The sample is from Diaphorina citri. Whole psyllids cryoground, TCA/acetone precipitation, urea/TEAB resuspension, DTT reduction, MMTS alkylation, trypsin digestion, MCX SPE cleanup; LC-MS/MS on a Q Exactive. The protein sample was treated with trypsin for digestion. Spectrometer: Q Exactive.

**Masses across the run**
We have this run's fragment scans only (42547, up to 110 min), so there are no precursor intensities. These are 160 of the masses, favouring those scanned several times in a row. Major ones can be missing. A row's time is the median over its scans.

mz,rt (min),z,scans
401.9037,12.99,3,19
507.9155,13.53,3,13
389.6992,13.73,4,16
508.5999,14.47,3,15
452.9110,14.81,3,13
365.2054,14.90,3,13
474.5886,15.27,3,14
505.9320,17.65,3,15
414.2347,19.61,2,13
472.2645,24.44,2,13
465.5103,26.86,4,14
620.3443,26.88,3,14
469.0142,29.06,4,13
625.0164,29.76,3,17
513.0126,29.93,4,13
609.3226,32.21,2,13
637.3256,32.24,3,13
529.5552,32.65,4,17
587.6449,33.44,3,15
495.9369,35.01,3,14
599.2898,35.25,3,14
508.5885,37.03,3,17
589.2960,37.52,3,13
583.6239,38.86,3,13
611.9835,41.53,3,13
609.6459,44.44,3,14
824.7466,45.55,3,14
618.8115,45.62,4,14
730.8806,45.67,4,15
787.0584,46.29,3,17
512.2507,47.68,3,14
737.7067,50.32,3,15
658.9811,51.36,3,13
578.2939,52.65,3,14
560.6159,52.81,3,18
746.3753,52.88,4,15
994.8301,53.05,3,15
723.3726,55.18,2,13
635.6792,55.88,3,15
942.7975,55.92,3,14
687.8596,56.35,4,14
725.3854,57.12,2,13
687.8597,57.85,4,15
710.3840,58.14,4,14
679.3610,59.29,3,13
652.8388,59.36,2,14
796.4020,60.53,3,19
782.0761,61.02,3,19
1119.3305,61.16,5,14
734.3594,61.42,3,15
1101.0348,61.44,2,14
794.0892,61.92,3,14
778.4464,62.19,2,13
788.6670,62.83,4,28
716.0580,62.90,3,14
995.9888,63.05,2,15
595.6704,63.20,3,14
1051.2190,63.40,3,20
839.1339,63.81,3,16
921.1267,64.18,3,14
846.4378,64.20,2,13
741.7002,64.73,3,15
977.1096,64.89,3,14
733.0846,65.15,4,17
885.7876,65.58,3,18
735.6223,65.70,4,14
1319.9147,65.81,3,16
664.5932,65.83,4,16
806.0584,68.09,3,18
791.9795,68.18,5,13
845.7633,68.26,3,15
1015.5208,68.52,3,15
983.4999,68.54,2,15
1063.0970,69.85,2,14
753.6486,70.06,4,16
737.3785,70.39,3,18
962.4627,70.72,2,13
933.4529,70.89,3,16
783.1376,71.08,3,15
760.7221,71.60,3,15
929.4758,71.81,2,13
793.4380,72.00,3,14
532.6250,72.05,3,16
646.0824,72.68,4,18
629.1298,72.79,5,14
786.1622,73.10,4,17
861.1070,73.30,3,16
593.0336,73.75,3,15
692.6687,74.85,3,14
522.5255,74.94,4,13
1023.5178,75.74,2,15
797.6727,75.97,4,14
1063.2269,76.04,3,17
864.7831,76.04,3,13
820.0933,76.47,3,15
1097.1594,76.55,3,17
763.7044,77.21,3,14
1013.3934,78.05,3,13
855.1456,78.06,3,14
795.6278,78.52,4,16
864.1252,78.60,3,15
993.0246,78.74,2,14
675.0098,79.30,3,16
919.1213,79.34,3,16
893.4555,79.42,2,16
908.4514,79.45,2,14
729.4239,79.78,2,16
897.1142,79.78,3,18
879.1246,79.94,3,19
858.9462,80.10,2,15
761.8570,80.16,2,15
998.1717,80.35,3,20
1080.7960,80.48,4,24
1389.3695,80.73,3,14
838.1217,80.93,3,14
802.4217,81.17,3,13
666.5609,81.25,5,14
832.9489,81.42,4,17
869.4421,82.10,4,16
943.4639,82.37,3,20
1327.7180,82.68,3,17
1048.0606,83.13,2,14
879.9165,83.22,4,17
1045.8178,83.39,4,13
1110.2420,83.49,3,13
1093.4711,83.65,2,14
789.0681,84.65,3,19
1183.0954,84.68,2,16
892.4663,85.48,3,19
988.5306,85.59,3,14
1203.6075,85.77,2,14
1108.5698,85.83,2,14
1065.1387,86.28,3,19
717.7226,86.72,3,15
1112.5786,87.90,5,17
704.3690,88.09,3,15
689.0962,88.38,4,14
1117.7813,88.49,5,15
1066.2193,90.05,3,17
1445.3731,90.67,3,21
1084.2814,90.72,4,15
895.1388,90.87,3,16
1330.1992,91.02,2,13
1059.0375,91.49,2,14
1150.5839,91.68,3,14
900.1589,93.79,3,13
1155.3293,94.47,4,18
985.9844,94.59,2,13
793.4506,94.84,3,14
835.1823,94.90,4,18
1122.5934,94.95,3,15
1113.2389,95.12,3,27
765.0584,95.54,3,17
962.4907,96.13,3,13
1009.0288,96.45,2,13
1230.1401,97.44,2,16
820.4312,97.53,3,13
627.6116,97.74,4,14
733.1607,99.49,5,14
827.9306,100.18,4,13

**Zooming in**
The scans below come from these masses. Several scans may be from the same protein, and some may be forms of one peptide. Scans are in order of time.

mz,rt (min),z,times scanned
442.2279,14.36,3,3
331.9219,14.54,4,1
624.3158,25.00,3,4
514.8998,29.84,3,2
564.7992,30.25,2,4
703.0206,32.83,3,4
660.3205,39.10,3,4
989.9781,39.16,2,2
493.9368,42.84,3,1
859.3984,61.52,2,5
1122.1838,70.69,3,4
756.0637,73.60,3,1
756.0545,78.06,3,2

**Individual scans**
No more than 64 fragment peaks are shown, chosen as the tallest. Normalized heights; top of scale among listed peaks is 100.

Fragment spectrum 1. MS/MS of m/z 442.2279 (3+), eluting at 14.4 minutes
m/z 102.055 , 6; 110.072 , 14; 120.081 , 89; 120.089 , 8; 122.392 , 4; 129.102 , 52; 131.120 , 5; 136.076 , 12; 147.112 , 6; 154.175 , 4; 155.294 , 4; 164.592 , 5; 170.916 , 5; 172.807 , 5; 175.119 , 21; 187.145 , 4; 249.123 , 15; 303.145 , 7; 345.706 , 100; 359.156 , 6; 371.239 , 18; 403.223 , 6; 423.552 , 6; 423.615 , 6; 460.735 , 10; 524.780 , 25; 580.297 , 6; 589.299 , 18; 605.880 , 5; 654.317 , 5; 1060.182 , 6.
Peptide: FEKDDYRPVR
ID confidence: 99%
From: NADH dehydrogenase [ubiquinone] iron-sulfur protein 6, mitochondrial-like (LOC103513427, A0A1S3D866)
What each peak is: 102.055 is Imm-E, 120.081 is Imm-F, 136.076 is Imm-Y, 175.119 is y1, 249.123 is a2, 345.706 is y5++, 359.156 is internal-KDD, 371.239 is y3, 403.223 is y6++, 460.735 is y7++, 524.780 is y8++, 580.297 is y9-H2O++, 589.299 is y9++

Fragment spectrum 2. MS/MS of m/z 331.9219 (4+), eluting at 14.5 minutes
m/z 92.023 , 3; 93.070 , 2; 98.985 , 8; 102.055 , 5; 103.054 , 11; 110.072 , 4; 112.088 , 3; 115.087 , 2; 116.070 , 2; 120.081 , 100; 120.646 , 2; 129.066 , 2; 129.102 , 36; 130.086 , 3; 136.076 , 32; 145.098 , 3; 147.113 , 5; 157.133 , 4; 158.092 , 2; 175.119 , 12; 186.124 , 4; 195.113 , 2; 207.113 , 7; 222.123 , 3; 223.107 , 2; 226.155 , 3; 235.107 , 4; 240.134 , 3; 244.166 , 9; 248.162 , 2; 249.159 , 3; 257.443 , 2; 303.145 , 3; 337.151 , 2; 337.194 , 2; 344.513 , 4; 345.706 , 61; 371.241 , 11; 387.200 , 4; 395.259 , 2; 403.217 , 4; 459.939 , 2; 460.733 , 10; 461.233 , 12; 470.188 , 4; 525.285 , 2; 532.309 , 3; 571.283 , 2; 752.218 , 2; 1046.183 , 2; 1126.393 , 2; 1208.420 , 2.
Same neutral mass as scan 1, at another charge and at about the same time. Shared peaks include that scan's y1, y3, y5++, y6++ and y7++.
Peptide: FEKDDYRPVR
ID confidence: 99%
From: NADH dehydrogenase [ubiquinone] iron-sulfur protein 6, mitochondrial-like (LOC103513427, A0A1S3D866)
What each peak is: 102.055 is Imm-E, 112.088 is Imm-R-NH3, 120.081 is Imm-F, 136.076 is Imm-Y, 158.092 is y1-NH3, 175.119 is y1, 186.124 is y3++, 337.194 is y5-NH3++, 345.706 is y5++, 371.241 is y3, 387.200 is b3-H2O, 403.217 is y6++, 460.733 is y7++

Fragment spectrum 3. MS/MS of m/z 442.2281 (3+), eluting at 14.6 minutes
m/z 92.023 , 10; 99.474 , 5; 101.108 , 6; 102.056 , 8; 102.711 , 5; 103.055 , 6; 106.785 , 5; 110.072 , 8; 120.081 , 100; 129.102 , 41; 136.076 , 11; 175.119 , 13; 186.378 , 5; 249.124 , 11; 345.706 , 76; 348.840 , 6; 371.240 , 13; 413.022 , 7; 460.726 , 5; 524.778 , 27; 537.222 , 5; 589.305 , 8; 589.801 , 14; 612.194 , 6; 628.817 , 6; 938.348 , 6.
Same precursor as scan 1 and at about the same time. Shared peaks include scan 1's y1, y3, y5++, y7++, y8++ and y9++.
Peptide: FEKDDYRPVR
ID confidence: 99%
From: NADH dehydrogenase [ubiquinone] iron-sulfur protein 6, mitochondrial-like (LOC103513427, A0A1S3D866)
What each peak is: 101.108 is Imm-K, 102.056 is Imm-E, 120.081 is Imm-F, 136.076 is Imm-Y, 175.119 is y1, 249.124 is a2, 345.706 is y5++, 371.240 is y3, 460.726 is y7++, 524.778 is y8++, 589.305 is y9++

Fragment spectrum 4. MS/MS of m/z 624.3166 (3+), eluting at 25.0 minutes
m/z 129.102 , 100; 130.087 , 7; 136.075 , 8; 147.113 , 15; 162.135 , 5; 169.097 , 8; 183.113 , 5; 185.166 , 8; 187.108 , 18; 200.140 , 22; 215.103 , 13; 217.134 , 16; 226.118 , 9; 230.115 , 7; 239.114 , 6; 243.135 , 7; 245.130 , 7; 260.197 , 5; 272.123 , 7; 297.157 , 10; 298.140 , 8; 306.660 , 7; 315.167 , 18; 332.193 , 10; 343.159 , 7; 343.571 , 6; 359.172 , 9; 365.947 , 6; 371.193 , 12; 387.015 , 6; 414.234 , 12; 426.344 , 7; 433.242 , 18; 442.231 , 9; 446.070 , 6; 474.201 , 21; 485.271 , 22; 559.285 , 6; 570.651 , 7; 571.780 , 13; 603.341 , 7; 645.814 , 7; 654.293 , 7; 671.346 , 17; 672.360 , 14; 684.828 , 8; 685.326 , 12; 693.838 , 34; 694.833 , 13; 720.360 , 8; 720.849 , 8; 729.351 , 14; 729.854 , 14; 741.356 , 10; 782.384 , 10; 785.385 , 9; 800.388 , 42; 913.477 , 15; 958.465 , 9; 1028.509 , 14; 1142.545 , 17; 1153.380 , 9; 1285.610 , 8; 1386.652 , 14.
Peptide: AKDVAPFNDIETHTGQK
ID confidence: 99%
From: NADH dehydrogenase [ubiquinone] iron-sulfur protein 6, mitochondrial-like (LOC103513427, A0A1S3D866)
What each peak is: 129.102 is y1-H2O, 130.087 is y1-NH3, 147.113 is y1, 169.097 is internal-AP, 183.113 is b2-NH3, 187.108 is internal-DV-CO, 200.140 is b2, 215.103 is internal-DV, 217.134 is internal-PF-CO, 239.114 is internal-TH, 243.135 is b5++, 245.130 is internal-PF, 297.157 is b3-H2O, 298.140 is b3-NH3, 315.167 is b3, 332.193 is y3, 343.159 is internal-NDI, 359.172 is internal-PFN, 414.234 is b4, 433.242 is y4, 474.201 is internal-PFND, 485.271 is b5, 571.780 is y10++, 671.346 is y6, 684.828 is y12-H2O++, 685.326 is y12-NH3++, 693.838 is y12++, 720.360 is y13-H2O++, 720.849 is y13-NH3++, 729.351 is y13++, 729.854 is y13++ isotope, 782.384 is y7-H2O, 800.388 is y7, 913.477 is y8, 958.465 is b9, 1028.509 is y9, 1142.545 is y10, 1386.652 is y12

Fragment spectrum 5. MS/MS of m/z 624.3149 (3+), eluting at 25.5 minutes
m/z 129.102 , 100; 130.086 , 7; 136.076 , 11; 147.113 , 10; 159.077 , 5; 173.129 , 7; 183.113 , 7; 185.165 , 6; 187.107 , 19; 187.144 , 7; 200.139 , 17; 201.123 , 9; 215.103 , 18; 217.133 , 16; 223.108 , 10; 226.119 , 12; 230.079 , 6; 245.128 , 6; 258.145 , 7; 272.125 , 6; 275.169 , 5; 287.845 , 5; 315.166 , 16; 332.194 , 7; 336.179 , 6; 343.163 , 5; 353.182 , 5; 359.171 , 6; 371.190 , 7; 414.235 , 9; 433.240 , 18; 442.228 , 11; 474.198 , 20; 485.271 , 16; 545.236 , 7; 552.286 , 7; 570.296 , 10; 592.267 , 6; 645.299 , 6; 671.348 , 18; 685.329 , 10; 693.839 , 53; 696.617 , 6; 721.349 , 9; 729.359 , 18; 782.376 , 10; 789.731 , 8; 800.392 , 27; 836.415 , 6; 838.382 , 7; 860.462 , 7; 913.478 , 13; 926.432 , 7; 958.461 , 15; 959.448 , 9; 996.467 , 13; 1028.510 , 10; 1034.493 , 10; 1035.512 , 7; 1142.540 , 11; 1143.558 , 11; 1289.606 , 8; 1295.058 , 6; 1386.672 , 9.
Same precursor as scan 4 and at about the same time. Shared peaks include that scan's y6, y7, y8, y9, y10, y12, y12++ and y13++.
Peptide: AKDVAPFNDIETHTGQK
ID confidence: 99%
From: NADH dehydrogenase [ubiquinone] iron-sulfur protein 6, mitochondrial-like (LOC103513427, A0A1S3D866)
What each peak is: 129.102 is y1-H2O, 130.086 is y1-NH3, 147.113 is y1, 159.077 is internal-TG, 183.113 is b2-NH3, 187.107 is internal-DV-CO, 200.139 is b2, 215.103 is internal-DV, 217.133 is internal-PF-CO, 230.079 is internal-ND, 245.128 is internal-PF, 258.145 is y2-NH3, 275.169 is y2, 315.166 is b3, 332.194 is y3, 336.179 is y6++, 343.163 is internal-NDI, 359.171 is internal-PFN, 414.235 is b4, 433.240 is y4, 474.198 is internal-PFND, 485.271 is b5, 552.286 is y5-H2O, 570.296 is y5, 645.299 is y11++, 671.348 is y6, 685.329 is y12-NH3++, 693.839 is y12++, 729.359 is y13++, 782.376 is y7-H2O, 800.392 is y7, 836.415 is y15++, 913.478 is y8, 958.461 is b9, 1028.510 is y9, 1142.540 is y10, 1289.606 is y11, 1386.672 is y12

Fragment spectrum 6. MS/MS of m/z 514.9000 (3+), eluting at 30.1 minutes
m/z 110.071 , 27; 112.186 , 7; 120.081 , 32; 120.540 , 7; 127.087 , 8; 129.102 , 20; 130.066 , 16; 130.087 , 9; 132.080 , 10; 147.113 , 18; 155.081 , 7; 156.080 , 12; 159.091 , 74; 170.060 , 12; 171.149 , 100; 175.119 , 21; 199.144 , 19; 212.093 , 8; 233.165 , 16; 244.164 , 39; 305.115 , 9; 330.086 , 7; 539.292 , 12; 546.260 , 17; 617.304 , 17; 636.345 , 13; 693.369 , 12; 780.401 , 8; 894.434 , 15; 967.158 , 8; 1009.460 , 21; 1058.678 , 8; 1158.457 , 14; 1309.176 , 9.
Peptide: VVWC(mmts)DGGSGPTGHPK
ID confidence: 99%
From: NADH dehydrogenase [ubiquinone] iron-sulfur protein 6, mitochondrial-like (LOC103513427, A0A1S3D866)
What each peak is: 110.071 is Imm-H, 127.087 is internal-GP-CO, 129.102 is y1-H2O, 130.087 is y1-NH3, 147.113 is y1, 155.081 is internal-GP, 159.091 is Imm-W, 171.149 is a2, 199.144 is b2, 244.164 is y2, 539.292 is y5, 636.345 is y6, 693.369 is y7, 780.401 is y8, 894.434 is y10, 1009.460 is y11, 1158.457 is y12

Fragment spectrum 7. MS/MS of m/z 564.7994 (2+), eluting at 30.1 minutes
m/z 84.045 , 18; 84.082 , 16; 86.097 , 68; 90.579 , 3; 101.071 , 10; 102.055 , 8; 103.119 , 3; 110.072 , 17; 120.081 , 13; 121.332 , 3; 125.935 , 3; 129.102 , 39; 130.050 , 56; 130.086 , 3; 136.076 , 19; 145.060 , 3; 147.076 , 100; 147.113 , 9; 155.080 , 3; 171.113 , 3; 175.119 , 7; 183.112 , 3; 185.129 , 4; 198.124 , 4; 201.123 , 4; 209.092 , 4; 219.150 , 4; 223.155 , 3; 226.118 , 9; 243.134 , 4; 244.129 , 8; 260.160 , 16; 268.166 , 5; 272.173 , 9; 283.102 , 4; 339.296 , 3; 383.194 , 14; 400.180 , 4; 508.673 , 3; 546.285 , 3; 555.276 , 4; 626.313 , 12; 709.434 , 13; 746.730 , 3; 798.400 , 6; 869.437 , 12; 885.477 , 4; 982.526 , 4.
Peptide: DKPGLDTAALQ
ID confidence: 98%
From: Succinate dehydrogenase [ubiquinone] iron-sulfur subunit, mitochondrial (LOC103507414, A0A1S4E9C4)
What each peak is: 84.045 is Imm-Q-NH3, 84.082 is Imm-K-NH3, 86.097 is Imm-L/I, 101.071 is Imm-Q, 130.050 is y1-NH3, 147.076 is y1, 155.080 is internal-PG, 171.113 is internal-GL, 185.129 is internal-AL, 226.118 is b2-H2O, 243.134 is y2-NH3, 244.129 is b2, 260.160 is y2, 268.166 is internal-PGL, 383.194 is internal-PGLD, 555.276 is internal-PGLDTA, 626.313 is b6, 798.400 is b8, 869.437 is b9, 885.477 is y9, 982.526 is b10

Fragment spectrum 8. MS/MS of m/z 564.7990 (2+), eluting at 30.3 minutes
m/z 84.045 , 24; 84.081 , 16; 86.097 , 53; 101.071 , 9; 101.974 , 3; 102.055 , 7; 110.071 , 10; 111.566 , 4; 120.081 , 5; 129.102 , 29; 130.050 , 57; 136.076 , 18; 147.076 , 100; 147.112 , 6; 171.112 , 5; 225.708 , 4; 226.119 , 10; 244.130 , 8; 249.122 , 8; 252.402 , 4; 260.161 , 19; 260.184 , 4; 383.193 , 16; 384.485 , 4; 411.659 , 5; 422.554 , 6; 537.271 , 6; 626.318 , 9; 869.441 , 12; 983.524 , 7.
Same precursor as scan 7 and at about the same time. Recurring here: that scan's b2, b6, b9, y1 and y2.
Peptide: DKPGLDTAALQ
ID confidence: 90%
From: Succinate dehydrogenase [ubiquinone] iron-sulfur subunit, mitochondrial (LOC103507414, A0A1S4E9C4)
What each peak is: 84.045 is Imm-Q-NH3, 84.081 is Imm-K-NH3, 86.097 is Imm-L/I, 101.071 is Imm-Q, 130.050 is y1-NH3, 147.076 is y1, 171.112 is internal-GL, 226.119 is b2-H2O, 244.130 is b2, 260.161 is y2, 383.193 is internal-PGLD, 626.318 is b6, 869.441 is b9

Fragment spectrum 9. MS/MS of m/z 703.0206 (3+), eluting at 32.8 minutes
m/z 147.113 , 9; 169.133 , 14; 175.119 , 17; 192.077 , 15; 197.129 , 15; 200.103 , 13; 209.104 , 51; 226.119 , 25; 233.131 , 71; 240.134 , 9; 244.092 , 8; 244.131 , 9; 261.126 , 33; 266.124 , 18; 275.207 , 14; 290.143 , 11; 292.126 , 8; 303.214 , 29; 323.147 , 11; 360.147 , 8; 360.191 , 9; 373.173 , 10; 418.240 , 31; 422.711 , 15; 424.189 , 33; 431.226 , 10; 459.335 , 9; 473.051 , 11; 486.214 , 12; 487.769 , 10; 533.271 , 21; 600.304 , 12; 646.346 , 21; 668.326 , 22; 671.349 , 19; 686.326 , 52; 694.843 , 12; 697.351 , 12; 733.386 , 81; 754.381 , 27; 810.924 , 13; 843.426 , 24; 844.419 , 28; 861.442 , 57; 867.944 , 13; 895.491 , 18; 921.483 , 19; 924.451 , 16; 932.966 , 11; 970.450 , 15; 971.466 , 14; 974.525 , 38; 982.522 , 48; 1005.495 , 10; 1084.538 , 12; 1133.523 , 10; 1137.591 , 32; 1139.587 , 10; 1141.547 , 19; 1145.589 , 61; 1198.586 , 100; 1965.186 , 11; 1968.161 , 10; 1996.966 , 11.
Peptide: DKENIGNAQYLQSLDDRK
ID confidence: 99%
From: Succinate dehydrogenase [ubiquinone] iron-sulfur subunit, mitochondrial (LOC103507414, A0A1S4E9C4)
What each peak is: 147.113 is y1, 226.119 is b2-H2O, 244.131 is b2, 303.214 is y2, 373.173 is b3, 418.240 is y3, 422.711 is y7-NH3++, 431.226 is y7++, 487.769 is y8++, 533.271 is y4, 600.304 is b5, 646.346 is y5, 697.351 is p-NH3+++, 733.386 is y6, 754.381 is y13++, 810.924 is y14++, 843.426 is y7-H2O, 844.419 is y7-NH3, 861.442 is y7, 867.944 is y15++, 970.450 is b9, 974.525 is y8, 1133.523 is b10, 1137.591 is y9

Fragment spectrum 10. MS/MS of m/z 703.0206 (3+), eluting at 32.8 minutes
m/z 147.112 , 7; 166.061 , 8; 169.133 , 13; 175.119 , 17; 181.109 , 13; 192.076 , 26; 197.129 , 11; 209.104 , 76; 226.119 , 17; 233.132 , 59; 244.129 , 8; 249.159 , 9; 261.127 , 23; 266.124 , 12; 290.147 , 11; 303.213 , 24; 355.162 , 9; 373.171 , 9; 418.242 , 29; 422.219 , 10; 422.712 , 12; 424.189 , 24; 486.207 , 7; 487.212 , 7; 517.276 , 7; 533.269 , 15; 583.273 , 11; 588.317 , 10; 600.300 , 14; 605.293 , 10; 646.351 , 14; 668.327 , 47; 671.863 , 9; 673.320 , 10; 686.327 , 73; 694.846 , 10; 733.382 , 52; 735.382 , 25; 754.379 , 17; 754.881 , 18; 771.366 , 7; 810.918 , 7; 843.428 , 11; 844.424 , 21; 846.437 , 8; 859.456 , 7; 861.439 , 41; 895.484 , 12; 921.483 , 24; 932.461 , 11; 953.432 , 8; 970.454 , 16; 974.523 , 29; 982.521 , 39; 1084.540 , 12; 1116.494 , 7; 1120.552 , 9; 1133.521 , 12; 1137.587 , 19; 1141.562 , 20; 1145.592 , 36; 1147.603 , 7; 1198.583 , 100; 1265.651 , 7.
Same precursor as scan 9 and at about the same time. Shared peaks include scan 9's y4, y5, y6, y7, y8, y9, y13++ and y14++.
Peptide: DKENIGNAQYLQSLDDRK
ID confidence: 99%
From: Succinate dehydrogenase [ubiquinone] iron-sulfur subunit, mitochondrial (LOC103507414, A0A1S4E9C4)
What each peak is: 147.112 is y1, 226.119 is b2-H2O, 244.129 is b2, 303.213 is y2, 355.162 is b3-H2O, 373.171 is b3, 418.242 is y3, 422.219 is y7-H2O++, 422.712 is y7-NH3++, 487.212 is b4, 533.269 is y4, 583.273 is b5-NH3, 600.300 is b5, 646.351 is y5, 733.382 is y6, 754.379 is y13++, 754.881 is y13++ isotope, 771.366 is b7, 810.918 is y14++, 843.428 is y7-H2O, 844.424 is y7-NH3, 861.439 is y7, 932.461 is y16++, 953.432 is b9-NH3, 970.454 is b9, 974.523 is y8, 1116.494 is b10-NH3, 1120.552 is y9-NH3, 1133.521 is b10, 1137.587 is y9, 1265.651 is y10

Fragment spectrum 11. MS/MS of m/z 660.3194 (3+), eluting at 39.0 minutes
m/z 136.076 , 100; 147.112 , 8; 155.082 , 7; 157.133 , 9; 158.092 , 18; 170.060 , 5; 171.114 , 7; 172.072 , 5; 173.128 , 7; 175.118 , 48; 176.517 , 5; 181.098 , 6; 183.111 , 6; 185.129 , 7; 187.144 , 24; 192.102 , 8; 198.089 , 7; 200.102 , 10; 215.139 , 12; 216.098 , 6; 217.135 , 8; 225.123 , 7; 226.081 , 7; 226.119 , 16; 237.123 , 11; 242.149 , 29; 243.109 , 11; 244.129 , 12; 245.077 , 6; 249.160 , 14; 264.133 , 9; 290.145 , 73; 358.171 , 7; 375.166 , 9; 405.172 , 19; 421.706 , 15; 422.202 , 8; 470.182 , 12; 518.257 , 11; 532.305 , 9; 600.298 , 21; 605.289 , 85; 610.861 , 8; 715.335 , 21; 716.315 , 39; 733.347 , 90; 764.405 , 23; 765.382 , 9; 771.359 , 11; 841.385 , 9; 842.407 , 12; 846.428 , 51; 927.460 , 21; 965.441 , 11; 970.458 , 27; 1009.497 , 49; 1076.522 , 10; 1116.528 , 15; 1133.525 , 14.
Relative to scan 9, this peptide measures about 128.10 Da lighter. Shared peaks include that scan's b2, b5, b9 and b10. Shifted by that mass: scan 9's y3 to 290.145 (y2 here), y4 to 405.172 (y3 here), y6 to 605.289 (y5 here), y7 to 733.347 (y6 here), y8 to 846.428 (y7 here).
Peptide: DKENIGNAQYLQSLDDR
ID confidence: 99%
From: Succinate dehydrogenase [ubiquinone] iron-sulfur subunit, mitochondrial (LOC103507414, A0A1S4E9C4)
What each peak is: 136.076 is Imm-Y, 158.092 is y1-NH3, 171.114 is internal-IG, 172.072 is internal-GN, 175.118 is y1, 198.089 is internal-QS-H2O, 200.102 is internal-AQ, 216.098 is internal-QS, 226.119 is b2-H2O, 242.149 is internal-LQ, 243.109 is internal-GNA, 244.129 is b2, 290.145 is y2, 358.171 is y6-H2O++, 405.172 is y3, 421.706 is b8++, 470.182 is b4-NH3, 518.257 is y4, 600.298 is b5, 605.289 is y5, 715.335 is y6-H2O, 716.315 is y6-NH3, 733.347 is y6, 771.359 is b7, 842.407 is b8, 846.428 is y7, 970.458 is b9, 1009.497 is y8, 1133.525 is b10

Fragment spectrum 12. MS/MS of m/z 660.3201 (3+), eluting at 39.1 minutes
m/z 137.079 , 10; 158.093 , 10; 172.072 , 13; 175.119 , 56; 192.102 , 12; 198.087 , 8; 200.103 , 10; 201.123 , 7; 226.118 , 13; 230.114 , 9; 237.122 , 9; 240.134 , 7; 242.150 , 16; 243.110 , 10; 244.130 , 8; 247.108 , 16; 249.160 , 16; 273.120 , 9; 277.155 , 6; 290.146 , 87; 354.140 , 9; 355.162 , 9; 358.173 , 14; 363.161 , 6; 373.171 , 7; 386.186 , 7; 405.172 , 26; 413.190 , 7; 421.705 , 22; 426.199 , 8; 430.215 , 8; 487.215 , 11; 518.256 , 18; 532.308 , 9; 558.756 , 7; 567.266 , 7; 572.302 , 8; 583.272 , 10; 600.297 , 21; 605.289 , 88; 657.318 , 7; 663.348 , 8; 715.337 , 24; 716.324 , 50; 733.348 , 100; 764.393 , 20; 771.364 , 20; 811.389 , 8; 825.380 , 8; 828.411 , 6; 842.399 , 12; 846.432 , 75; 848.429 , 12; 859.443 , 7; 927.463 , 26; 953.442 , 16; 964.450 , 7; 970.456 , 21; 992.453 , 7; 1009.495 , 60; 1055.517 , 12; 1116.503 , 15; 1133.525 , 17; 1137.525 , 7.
Same precursor as scan 11 and at about the same time. Shared peaks include scan 11's y1, y2, y3, y4, y5, y6, y7 and y8.
Peptide: DKENIGNAQYLQSLDDR
ID confidence: 99%
From: Succinate dehydrogenase [ubiquinone] iron-sulfur subunit, mitochondrial (LOC103507414, A0A1S4E9C4)
What each peak is: 158.093 is y1-NH3, 172.072 is internal-GN, 175.119 is y1, 200.103 is internal-AQ, 201.123 is internal-SL, 226.118 is b2-H2O, 242.150 is internal-LQ, 243.110 is internal-GNA, 244.130 is b2, 249.160 is internal-YL-CO, 273.120 is y2-NH3, 277.155 is internal-YL, 290.146 is y2, 355.162 is b3-H2O, 358.173 is y6-H2O++, 373.171 is b3, 386.186 is b7++, 405.172 is y3, 413.190 is b8-NH3++, 421.705 is b8++, 487.215 is b4, 518.256 is y4, 558.756 is b10-NH3++, 567.266 is b10++, 572.302 is a5, 583.272 is b5-NH3, 600.297 is b5, 605.289 is y5, 657.318 is b6, 715.337 is y6-H2O, 716.324 is y6-NH3, 733.348 is y6, 771.364 is b7, 825.380 is b8-NH3, 842.399 is b8, 846.432 is y7, 953.442 is b9-NH3, 970.456 is b9, 1009.495 is y8, 1116.503 is b10-NH3, 1133.525 is b10

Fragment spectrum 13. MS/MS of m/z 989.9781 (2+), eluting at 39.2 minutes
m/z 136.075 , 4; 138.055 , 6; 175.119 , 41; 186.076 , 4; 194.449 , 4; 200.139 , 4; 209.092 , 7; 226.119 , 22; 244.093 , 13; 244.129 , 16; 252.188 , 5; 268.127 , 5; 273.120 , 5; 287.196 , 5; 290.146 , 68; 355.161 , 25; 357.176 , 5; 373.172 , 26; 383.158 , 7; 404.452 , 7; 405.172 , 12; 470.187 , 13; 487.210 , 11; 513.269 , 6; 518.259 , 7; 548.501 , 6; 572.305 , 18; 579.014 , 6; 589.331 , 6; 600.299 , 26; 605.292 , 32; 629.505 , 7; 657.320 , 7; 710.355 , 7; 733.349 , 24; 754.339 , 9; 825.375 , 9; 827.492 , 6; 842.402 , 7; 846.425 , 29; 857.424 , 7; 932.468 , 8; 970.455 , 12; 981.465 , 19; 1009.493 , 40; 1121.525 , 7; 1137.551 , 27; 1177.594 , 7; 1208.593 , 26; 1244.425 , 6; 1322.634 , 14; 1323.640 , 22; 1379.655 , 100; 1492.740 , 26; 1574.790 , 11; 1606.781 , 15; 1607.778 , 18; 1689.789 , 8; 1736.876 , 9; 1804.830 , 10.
Same neutral mass as scan 12, at another charge and at about the same time. Recurring here: that scan's y1, y2, y3, y4, y5, y6, y7 and y8.
Peptide: DKENIGNAQYLQSLDDR
ID confidence: 99%
From: Succinate dehydrogenase [ubiquinone] iron-sulfur subunit, mitochondrial (LOC103507414, A0A1S4E9C4)
What each peak is: 136.075 is Imm-Y, 175.119 is y1, 226.119 is b2-H2O, 244.093 is internal-EN, 244.129 is b2, 273.120 is y2-NH3, 290.146 is y2, 355.161 is b3-H2O, 357.176 is internal-ENI, 373.172 is b3, 405.172 is y3, 470.187 is b4-NH3, 487.210 is b4, 518.259 is y4, 572.305 is a5, 600.299 is b5, 605.292 is y5, 657.320 is b6, 733.349 is y6, 754.339 is b7-NH3, 825.375 is b8-NH3, 842.402 is b8, 846.425 is y7, 932.468 is y16++, 970.455 is b9, 981.465 is p-NH3++, 1009.493 is y8, 1137.551 is y9, 1208.593 is y10, 1322.634 is y11, 1323.640 is y11 isotope, 1379.655 is y12, 1492.740 is y13, 1574.790 is b14, 1606.781 is y14, 1607.778 is y14 isotope, 1689.789 is b15, 1804.830 is b16

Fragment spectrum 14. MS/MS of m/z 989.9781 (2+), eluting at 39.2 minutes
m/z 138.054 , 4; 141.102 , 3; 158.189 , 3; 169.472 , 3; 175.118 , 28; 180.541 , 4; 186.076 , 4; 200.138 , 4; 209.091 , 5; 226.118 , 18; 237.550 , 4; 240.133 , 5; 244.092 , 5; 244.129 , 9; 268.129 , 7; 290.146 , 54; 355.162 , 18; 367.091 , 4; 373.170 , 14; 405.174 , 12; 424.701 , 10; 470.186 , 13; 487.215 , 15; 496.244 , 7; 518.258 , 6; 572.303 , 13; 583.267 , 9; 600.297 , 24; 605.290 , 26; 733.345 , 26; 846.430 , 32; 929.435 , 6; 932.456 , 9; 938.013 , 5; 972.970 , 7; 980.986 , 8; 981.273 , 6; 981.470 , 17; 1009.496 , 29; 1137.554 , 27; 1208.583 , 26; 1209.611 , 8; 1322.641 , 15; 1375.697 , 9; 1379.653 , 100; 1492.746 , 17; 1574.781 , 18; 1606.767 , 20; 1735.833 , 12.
Same precursor as scan 13 and at about the same time. Shared peaks include that scan's y8, y9, y10, y11, y12, y13, y14 and y16++.
Peptide: DKENIGNAQYLQSLDDR
ID confidence: 99%
From: Succinate dehydrogenase [ubiquinone] iron-sulfur subunit, mitochondrial (LOC103507414, A0A1S4E9C4)
What each peak is: 175.118 is y1, 226.118 is b2-H2O, 244.092 is internal-EN, 244.129 is b2, 290.146 is y2, 355.162 is b3-H2O, 373.170 is b3, 405.174 is y3, 470.186 is b4-NH3, 487.215 is b4, 496.244 is y8-H2O++, 518.258 is y4, 572.303 is a5, 583.267 is b5-NH3, 600.297 is b5, 605.290 is y5, 733.345 is y6, 846.430 is y7, 932.456 is y16++, 980.986 is p-H2O++, 981.470 is p-NH3++, 1009.496 is y8, 1137.554 is y9, 1208.583 is y10, 1322.641 is y11, 1379.653 is y12, 1492.746 is y13, 1574.781 is b14, 1606.767 is y14, 1735.833 is y15

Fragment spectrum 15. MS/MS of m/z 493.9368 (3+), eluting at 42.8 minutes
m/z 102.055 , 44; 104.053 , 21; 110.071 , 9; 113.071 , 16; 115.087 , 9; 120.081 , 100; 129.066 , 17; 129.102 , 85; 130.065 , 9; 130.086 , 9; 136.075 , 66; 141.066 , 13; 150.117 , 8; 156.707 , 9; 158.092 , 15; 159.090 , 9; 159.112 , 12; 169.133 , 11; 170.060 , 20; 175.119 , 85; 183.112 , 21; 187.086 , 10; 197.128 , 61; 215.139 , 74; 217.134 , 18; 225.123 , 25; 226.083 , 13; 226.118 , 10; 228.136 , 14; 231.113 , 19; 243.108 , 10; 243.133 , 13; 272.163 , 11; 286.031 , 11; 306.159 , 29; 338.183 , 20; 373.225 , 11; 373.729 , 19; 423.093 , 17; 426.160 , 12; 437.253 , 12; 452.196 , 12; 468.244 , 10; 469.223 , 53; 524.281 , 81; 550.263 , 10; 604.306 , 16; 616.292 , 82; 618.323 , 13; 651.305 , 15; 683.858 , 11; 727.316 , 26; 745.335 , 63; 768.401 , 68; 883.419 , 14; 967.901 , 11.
Peptide: LNQLKDPFSVYR
ID confidence: 99%
From: Succinate dehydrogenase [ubiquinone] iron-sulfur subunit, mitochondrial (LOC103507414, A0A1S4E9C4)
What each peak is: 120.081 is Imm-F, 136.075 is Imm-Y, 158.092 is y1-NH3, 175.119 is y1, 228.136 is b2, 338.183 is y2, 437.253 is y3, 524.281 is y4, 618.323 is y10-NH3++, 683.858 is y11++, 768.401 is y6, 883.419 is y7

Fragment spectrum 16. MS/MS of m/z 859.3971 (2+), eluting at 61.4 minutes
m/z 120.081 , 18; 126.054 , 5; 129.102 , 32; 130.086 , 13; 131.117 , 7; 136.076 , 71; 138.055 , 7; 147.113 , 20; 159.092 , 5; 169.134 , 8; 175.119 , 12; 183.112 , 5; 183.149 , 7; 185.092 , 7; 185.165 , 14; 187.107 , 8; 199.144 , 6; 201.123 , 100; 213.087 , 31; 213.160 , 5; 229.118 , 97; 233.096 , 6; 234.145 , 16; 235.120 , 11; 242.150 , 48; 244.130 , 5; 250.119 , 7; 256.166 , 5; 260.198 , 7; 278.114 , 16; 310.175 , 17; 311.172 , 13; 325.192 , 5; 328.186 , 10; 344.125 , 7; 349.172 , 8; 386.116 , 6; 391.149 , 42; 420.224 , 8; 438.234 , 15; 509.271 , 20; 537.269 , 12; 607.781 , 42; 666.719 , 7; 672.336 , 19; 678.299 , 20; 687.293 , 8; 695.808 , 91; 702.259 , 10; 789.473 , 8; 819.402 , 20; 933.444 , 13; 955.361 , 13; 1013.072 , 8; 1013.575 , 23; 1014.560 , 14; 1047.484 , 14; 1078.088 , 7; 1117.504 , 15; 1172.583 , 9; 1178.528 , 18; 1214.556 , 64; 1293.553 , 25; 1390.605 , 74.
Peptide: DLVPDMNNFYAQYK
ID confidence: 99%
From: Succinate dehydrogenase [ubiquinone] iron-sulfur subunit, mitochondrial (LOC103507414, A0A1S4E9C4)
What each peak is: 120.081 is Imm-F, 129.102 is y1-H2O, 130.086 is y1-NH3, 136.076 is Imm-Y, 147.113 is y1, 185.092 is internal-PD-CO, 185.165 is internal-LV-CO, 201.123 is a2, 213.087 is internal-PD, 213.160 is internal-LV, 229.118 is b2, 310.175 is y2, 328.186 is b3, 344.125 is internal-PDM, 420.224 is y3-H2O, 438.234 is y3, 509.271 is y4, 672.336 is y5, 687.293 is y11-NH3++, 695.808 is y11++, 819.402 is y6, 933.444 is y7, 1047.484 is y8, 1178.528 is y9, 1293.553 is y10, 1390.605 is y11

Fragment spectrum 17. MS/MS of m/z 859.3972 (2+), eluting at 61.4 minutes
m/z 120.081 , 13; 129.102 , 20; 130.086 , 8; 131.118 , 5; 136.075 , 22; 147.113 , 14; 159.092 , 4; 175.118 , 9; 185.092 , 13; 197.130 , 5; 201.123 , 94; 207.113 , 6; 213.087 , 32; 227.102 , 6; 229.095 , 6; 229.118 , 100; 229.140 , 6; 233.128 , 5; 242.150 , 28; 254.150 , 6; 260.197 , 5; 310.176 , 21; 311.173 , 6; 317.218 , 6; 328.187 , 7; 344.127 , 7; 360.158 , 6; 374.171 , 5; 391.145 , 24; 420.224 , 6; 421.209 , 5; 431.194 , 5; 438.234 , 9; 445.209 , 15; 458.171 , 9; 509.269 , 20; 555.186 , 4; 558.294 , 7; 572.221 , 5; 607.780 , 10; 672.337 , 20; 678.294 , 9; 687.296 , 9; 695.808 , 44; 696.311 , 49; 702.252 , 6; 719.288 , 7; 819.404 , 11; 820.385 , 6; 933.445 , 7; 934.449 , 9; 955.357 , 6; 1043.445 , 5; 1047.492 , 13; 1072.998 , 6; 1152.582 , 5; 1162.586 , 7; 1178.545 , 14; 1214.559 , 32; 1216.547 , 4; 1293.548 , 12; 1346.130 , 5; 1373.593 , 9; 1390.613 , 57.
The same precursor as scan 16 and at about the same time. Recurring here: that scan's y4, y5, y6, y7, y8, y10, y11 and y11++.
Peptide: DLVPDMNNFYAQYK
ID confidence: 99%
From: Succinate dehydrogenase [ubiquinone] iron-sulfur subunit, mitochondrial (LOC103507414, A0A1S4E9C4)
What each peak is: 120.081 is Imm-F, 129.102 is y1-H2O, 130.086 is y1-NH3, 136.075 is Imm-Y, 147.113 is y1, 185.092 is internal-PD-CO, 197.130 is internal-VP, 201.123 is a2, 213.087 is internal-PD, 229.095 is internal-NN, 229.118 is b2, 310.176 is y2, 328.187 is b3, 344.127 is internal-PDM, 420.224 is y3-H2O, 421.209 is y3-NH3, 438.234 is y3, 458.171 is internal-PDMN, 509.269 is y4, 672.337 is y5, 687.296 is y11-NH3++, 695.808 is y11++, 696.311 is y11++ isotope, 819.404 is y6, 933.445 is y7, 1047.492 is y8, 1293.548 is y10, 1373.593 is y11-NH3, 1390.613 is y11

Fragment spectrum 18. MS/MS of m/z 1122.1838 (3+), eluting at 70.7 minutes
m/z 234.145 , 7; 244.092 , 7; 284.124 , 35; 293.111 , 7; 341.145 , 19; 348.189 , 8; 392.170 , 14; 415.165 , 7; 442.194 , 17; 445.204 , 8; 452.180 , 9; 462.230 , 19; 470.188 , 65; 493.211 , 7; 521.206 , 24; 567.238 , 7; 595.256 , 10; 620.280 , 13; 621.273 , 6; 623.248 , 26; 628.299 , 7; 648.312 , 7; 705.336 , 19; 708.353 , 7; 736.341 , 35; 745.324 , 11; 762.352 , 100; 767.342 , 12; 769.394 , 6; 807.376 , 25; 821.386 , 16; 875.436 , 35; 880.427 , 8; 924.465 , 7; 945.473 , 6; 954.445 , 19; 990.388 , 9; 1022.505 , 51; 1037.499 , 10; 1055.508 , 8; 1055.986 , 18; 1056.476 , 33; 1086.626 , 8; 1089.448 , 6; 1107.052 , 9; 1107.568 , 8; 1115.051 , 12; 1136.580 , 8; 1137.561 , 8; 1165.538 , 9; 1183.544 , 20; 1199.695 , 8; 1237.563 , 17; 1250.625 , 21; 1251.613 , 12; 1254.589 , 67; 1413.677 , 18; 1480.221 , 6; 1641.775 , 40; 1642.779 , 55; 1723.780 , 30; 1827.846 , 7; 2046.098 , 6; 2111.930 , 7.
Peptide: unknown

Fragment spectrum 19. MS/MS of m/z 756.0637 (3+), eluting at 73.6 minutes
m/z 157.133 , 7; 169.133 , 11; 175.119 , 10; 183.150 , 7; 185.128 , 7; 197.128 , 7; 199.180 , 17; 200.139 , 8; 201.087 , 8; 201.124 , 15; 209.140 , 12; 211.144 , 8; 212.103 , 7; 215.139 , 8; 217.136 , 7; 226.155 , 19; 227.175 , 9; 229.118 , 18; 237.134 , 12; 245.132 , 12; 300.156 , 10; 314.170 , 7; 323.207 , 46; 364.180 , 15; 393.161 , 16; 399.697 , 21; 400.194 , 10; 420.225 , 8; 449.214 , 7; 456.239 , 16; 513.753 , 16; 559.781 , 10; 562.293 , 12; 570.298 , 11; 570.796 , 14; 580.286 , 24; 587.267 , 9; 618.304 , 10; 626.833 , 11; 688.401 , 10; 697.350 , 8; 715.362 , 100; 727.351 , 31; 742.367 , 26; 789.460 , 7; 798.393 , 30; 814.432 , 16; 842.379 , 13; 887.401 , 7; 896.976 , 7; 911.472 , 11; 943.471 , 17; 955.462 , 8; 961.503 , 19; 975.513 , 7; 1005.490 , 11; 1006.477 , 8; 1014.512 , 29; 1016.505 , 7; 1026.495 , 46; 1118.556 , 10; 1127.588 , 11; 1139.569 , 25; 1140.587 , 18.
Peptide: HVNTQFAIDLIAEVPPKPC(mmts)K
ID confidence: 99%
From: NADH dehydrogenase [ubiquinone] iron-sulfur protein 6, mitochondrial-like (LOC103513427, A0A1S3D866)
What each peak is: 157.133 is internal-AI-CO, 169.133 is internal-VP-CO, 185.128 is internal-AI, 197.128 is internal-VP, 199.180 is internal-LI-CO, 201.087 is internal-AE, 201.124 is internal-ID-CO, 209.140 is a2, 226.155 is internal-PK, 227.175 is internal-LI, 229.118 is internal-ID, 237.134 is b2, 300.156 is internal-AID, 314.170 is internal-IAE, 323.207 is internal-PPK, 364.180 is b6++, 393.161 is y3, 399.697 is b7++, 456.239 is b8++, 513.753 is b9++, 570.298 is b10++, 570.796 is b10++ isotope, 580.286 is b5, 618.304 is y5, 626.833 is b11++, 715.362 is y6, 727.351 is b6, 798.393 is b7, 814.432 is y7, 911.472 is b8, 943.471 is y8, 1014.512 is y9, 1026.495 is b9, 1127.588 is y10, 1139.569 is b10

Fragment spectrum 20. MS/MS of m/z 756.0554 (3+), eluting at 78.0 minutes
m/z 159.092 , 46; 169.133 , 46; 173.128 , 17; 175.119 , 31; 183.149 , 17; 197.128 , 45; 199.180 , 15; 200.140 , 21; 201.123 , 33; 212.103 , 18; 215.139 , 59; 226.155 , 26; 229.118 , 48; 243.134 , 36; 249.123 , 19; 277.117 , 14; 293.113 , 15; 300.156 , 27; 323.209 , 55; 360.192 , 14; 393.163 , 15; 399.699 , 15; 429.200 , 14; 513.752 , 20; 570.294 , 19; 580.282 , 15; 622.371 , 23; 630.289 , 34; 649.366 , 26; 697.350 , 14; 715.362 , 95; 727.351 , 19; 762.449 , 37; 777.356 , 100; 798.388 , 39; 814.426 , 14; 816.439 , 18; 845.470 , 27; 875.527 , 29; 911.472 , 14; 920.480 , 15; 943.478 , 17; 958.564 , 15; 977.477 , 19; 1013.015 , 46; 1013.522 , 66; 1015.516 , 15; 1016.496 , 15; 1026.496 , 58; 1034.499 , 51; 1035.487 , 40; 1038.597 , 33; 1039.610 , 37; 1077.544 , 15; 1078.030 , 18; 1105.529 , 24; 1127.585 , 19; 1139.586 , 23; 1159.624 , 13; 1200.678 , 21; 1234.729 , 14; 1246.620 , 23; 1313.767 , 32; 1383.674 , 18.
Same precursor as scan 19, but 4 min later. The peaks in common include that scan's b9++, b10, b10++, y3, y6, y7, y8 and y10.
Peptide: HVNTQFAIDLIAEVPPKPC(mmts)K
ID confidence: 90%
From: NADH dehydrogenase [ubiquinone] iron-sulfur protein 6, mitochondrial-like (LOC103513427, A0A1S3D866)
What each peak is: 300.156 is internal-AID, 323.209 is internal-PPK, 393.163 is y3, 399.699 is b7++, 513.752 is b9++, 570.294 is b10++, 580.282 is b5, 715.362 is y6, 727.351 is b6, 798.388 is b7, 814.426 is y7, 911.472 is b8, 943.478 is y8, 1015.516 is y18++, 1026.496 is b9, 1127.585 is y10, 1139.586 is b10

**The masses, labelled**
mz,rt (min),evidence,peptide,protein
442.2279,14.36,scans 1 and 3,FEKDDYRPVR,"NADH dehydrogenase [ubiquinone] iron-sulfur protein 6, mitochondrial-like (A0A1S3D866)"
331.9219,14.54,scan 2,FEKDDYRPVR,"NADH dehydrogenase [ubiquinone] iron-sulfur protein 6, mitochondrial-like (A0A1S3D866)"
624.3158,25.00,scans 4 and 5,AKDVAPFNDIETHTGQK,"NADH dehydrogenase [ubiquinone] iron-sulfur protein 6, mitochondrial-like (A0A1S3D866)"
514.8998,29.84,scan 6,VVWC(mmts)DGGSGPTGHPK,"NADH dehydrogenase [ubiquinone] iron-sulfur protein 6, mitochondrial-like (A0A1S3D866)"
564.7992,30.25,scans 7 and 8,DKPGLDTAALQ,"Succinate dehydrogenase [ubiquinone] iron-sulfur subunit, mitochondrial (A0A1S4E9C4)"
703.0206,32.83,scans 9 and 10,DKENIGNAQYLQSLDDRK,"Succinate dehydrogenase [ubiquinone] iron-sulfur subunit, mitochondrial (A0A1S4E9C4)"
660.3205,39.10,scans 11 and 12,DKENIGNAQYLQSLDDR,"Succinate dehydrogenase [ubiquinone] iron-sulfur subunit, mitochondrial (A0A1S4E9C4)"
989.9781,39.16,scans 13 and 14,DKENIGNAQYLQSLDDR,"Succinate dehydrogenase [ubiquinone] iron-sulfur subunit, mitochondrial (A0A1S4E9C4)"
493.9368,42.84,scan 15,LNQLKDPFSVYR,"Succinate dehydrogenase [ubiquinone] iron-sulfur subunit, mitochondrial (A0A1S4E9C4)"
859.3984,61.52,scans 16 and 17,DLVPDMNNFYAQYK,"Succinate dehydrogenase [ubiquinone] iron-sulfur subunit, mitochondrial (A0A1S4E9C4)"
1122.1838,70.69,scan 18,unknown,-
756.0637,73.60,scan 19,HVNTQFAIDLIAEVPPKPC(mmts)K,"NADH dehydrogenase [ubiquinone] iron-sulfur protein 6, mitochondrial-like (A0A1S3D866)"
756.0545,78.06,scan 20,HVNTQFAIDLIAEVPPKPC(mmts)K,"NADH dehydrogenase [ubiquinone] iron-sulfur protein 6, mitochondrial-like (A0A1S3D866)"

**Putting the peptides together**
- Scans 1, 2, 3, 4, 5, 6, 19 and 20: 4 peptides of NADH dehydrogenase [ubiquinone] iron-sulfur protein 6, mitochondrial-like (LOC103513427, A0A1S3D866). These scans cover residues 24-50, 57-76 and 79-93 of its 121 residues.
- Scans 7, 8, 9, 10, 11, 12, 13, 14, 15, 16 and 17: 5 peptides of Succinate dehydrogenase [ubiquinone] iron-sulfur subunit, mitochondrial (LOC103507414, A0A1S4E9C4). These scans cover residues 67-80, 89-106, 159-170 and 205-215 of its 215 residues.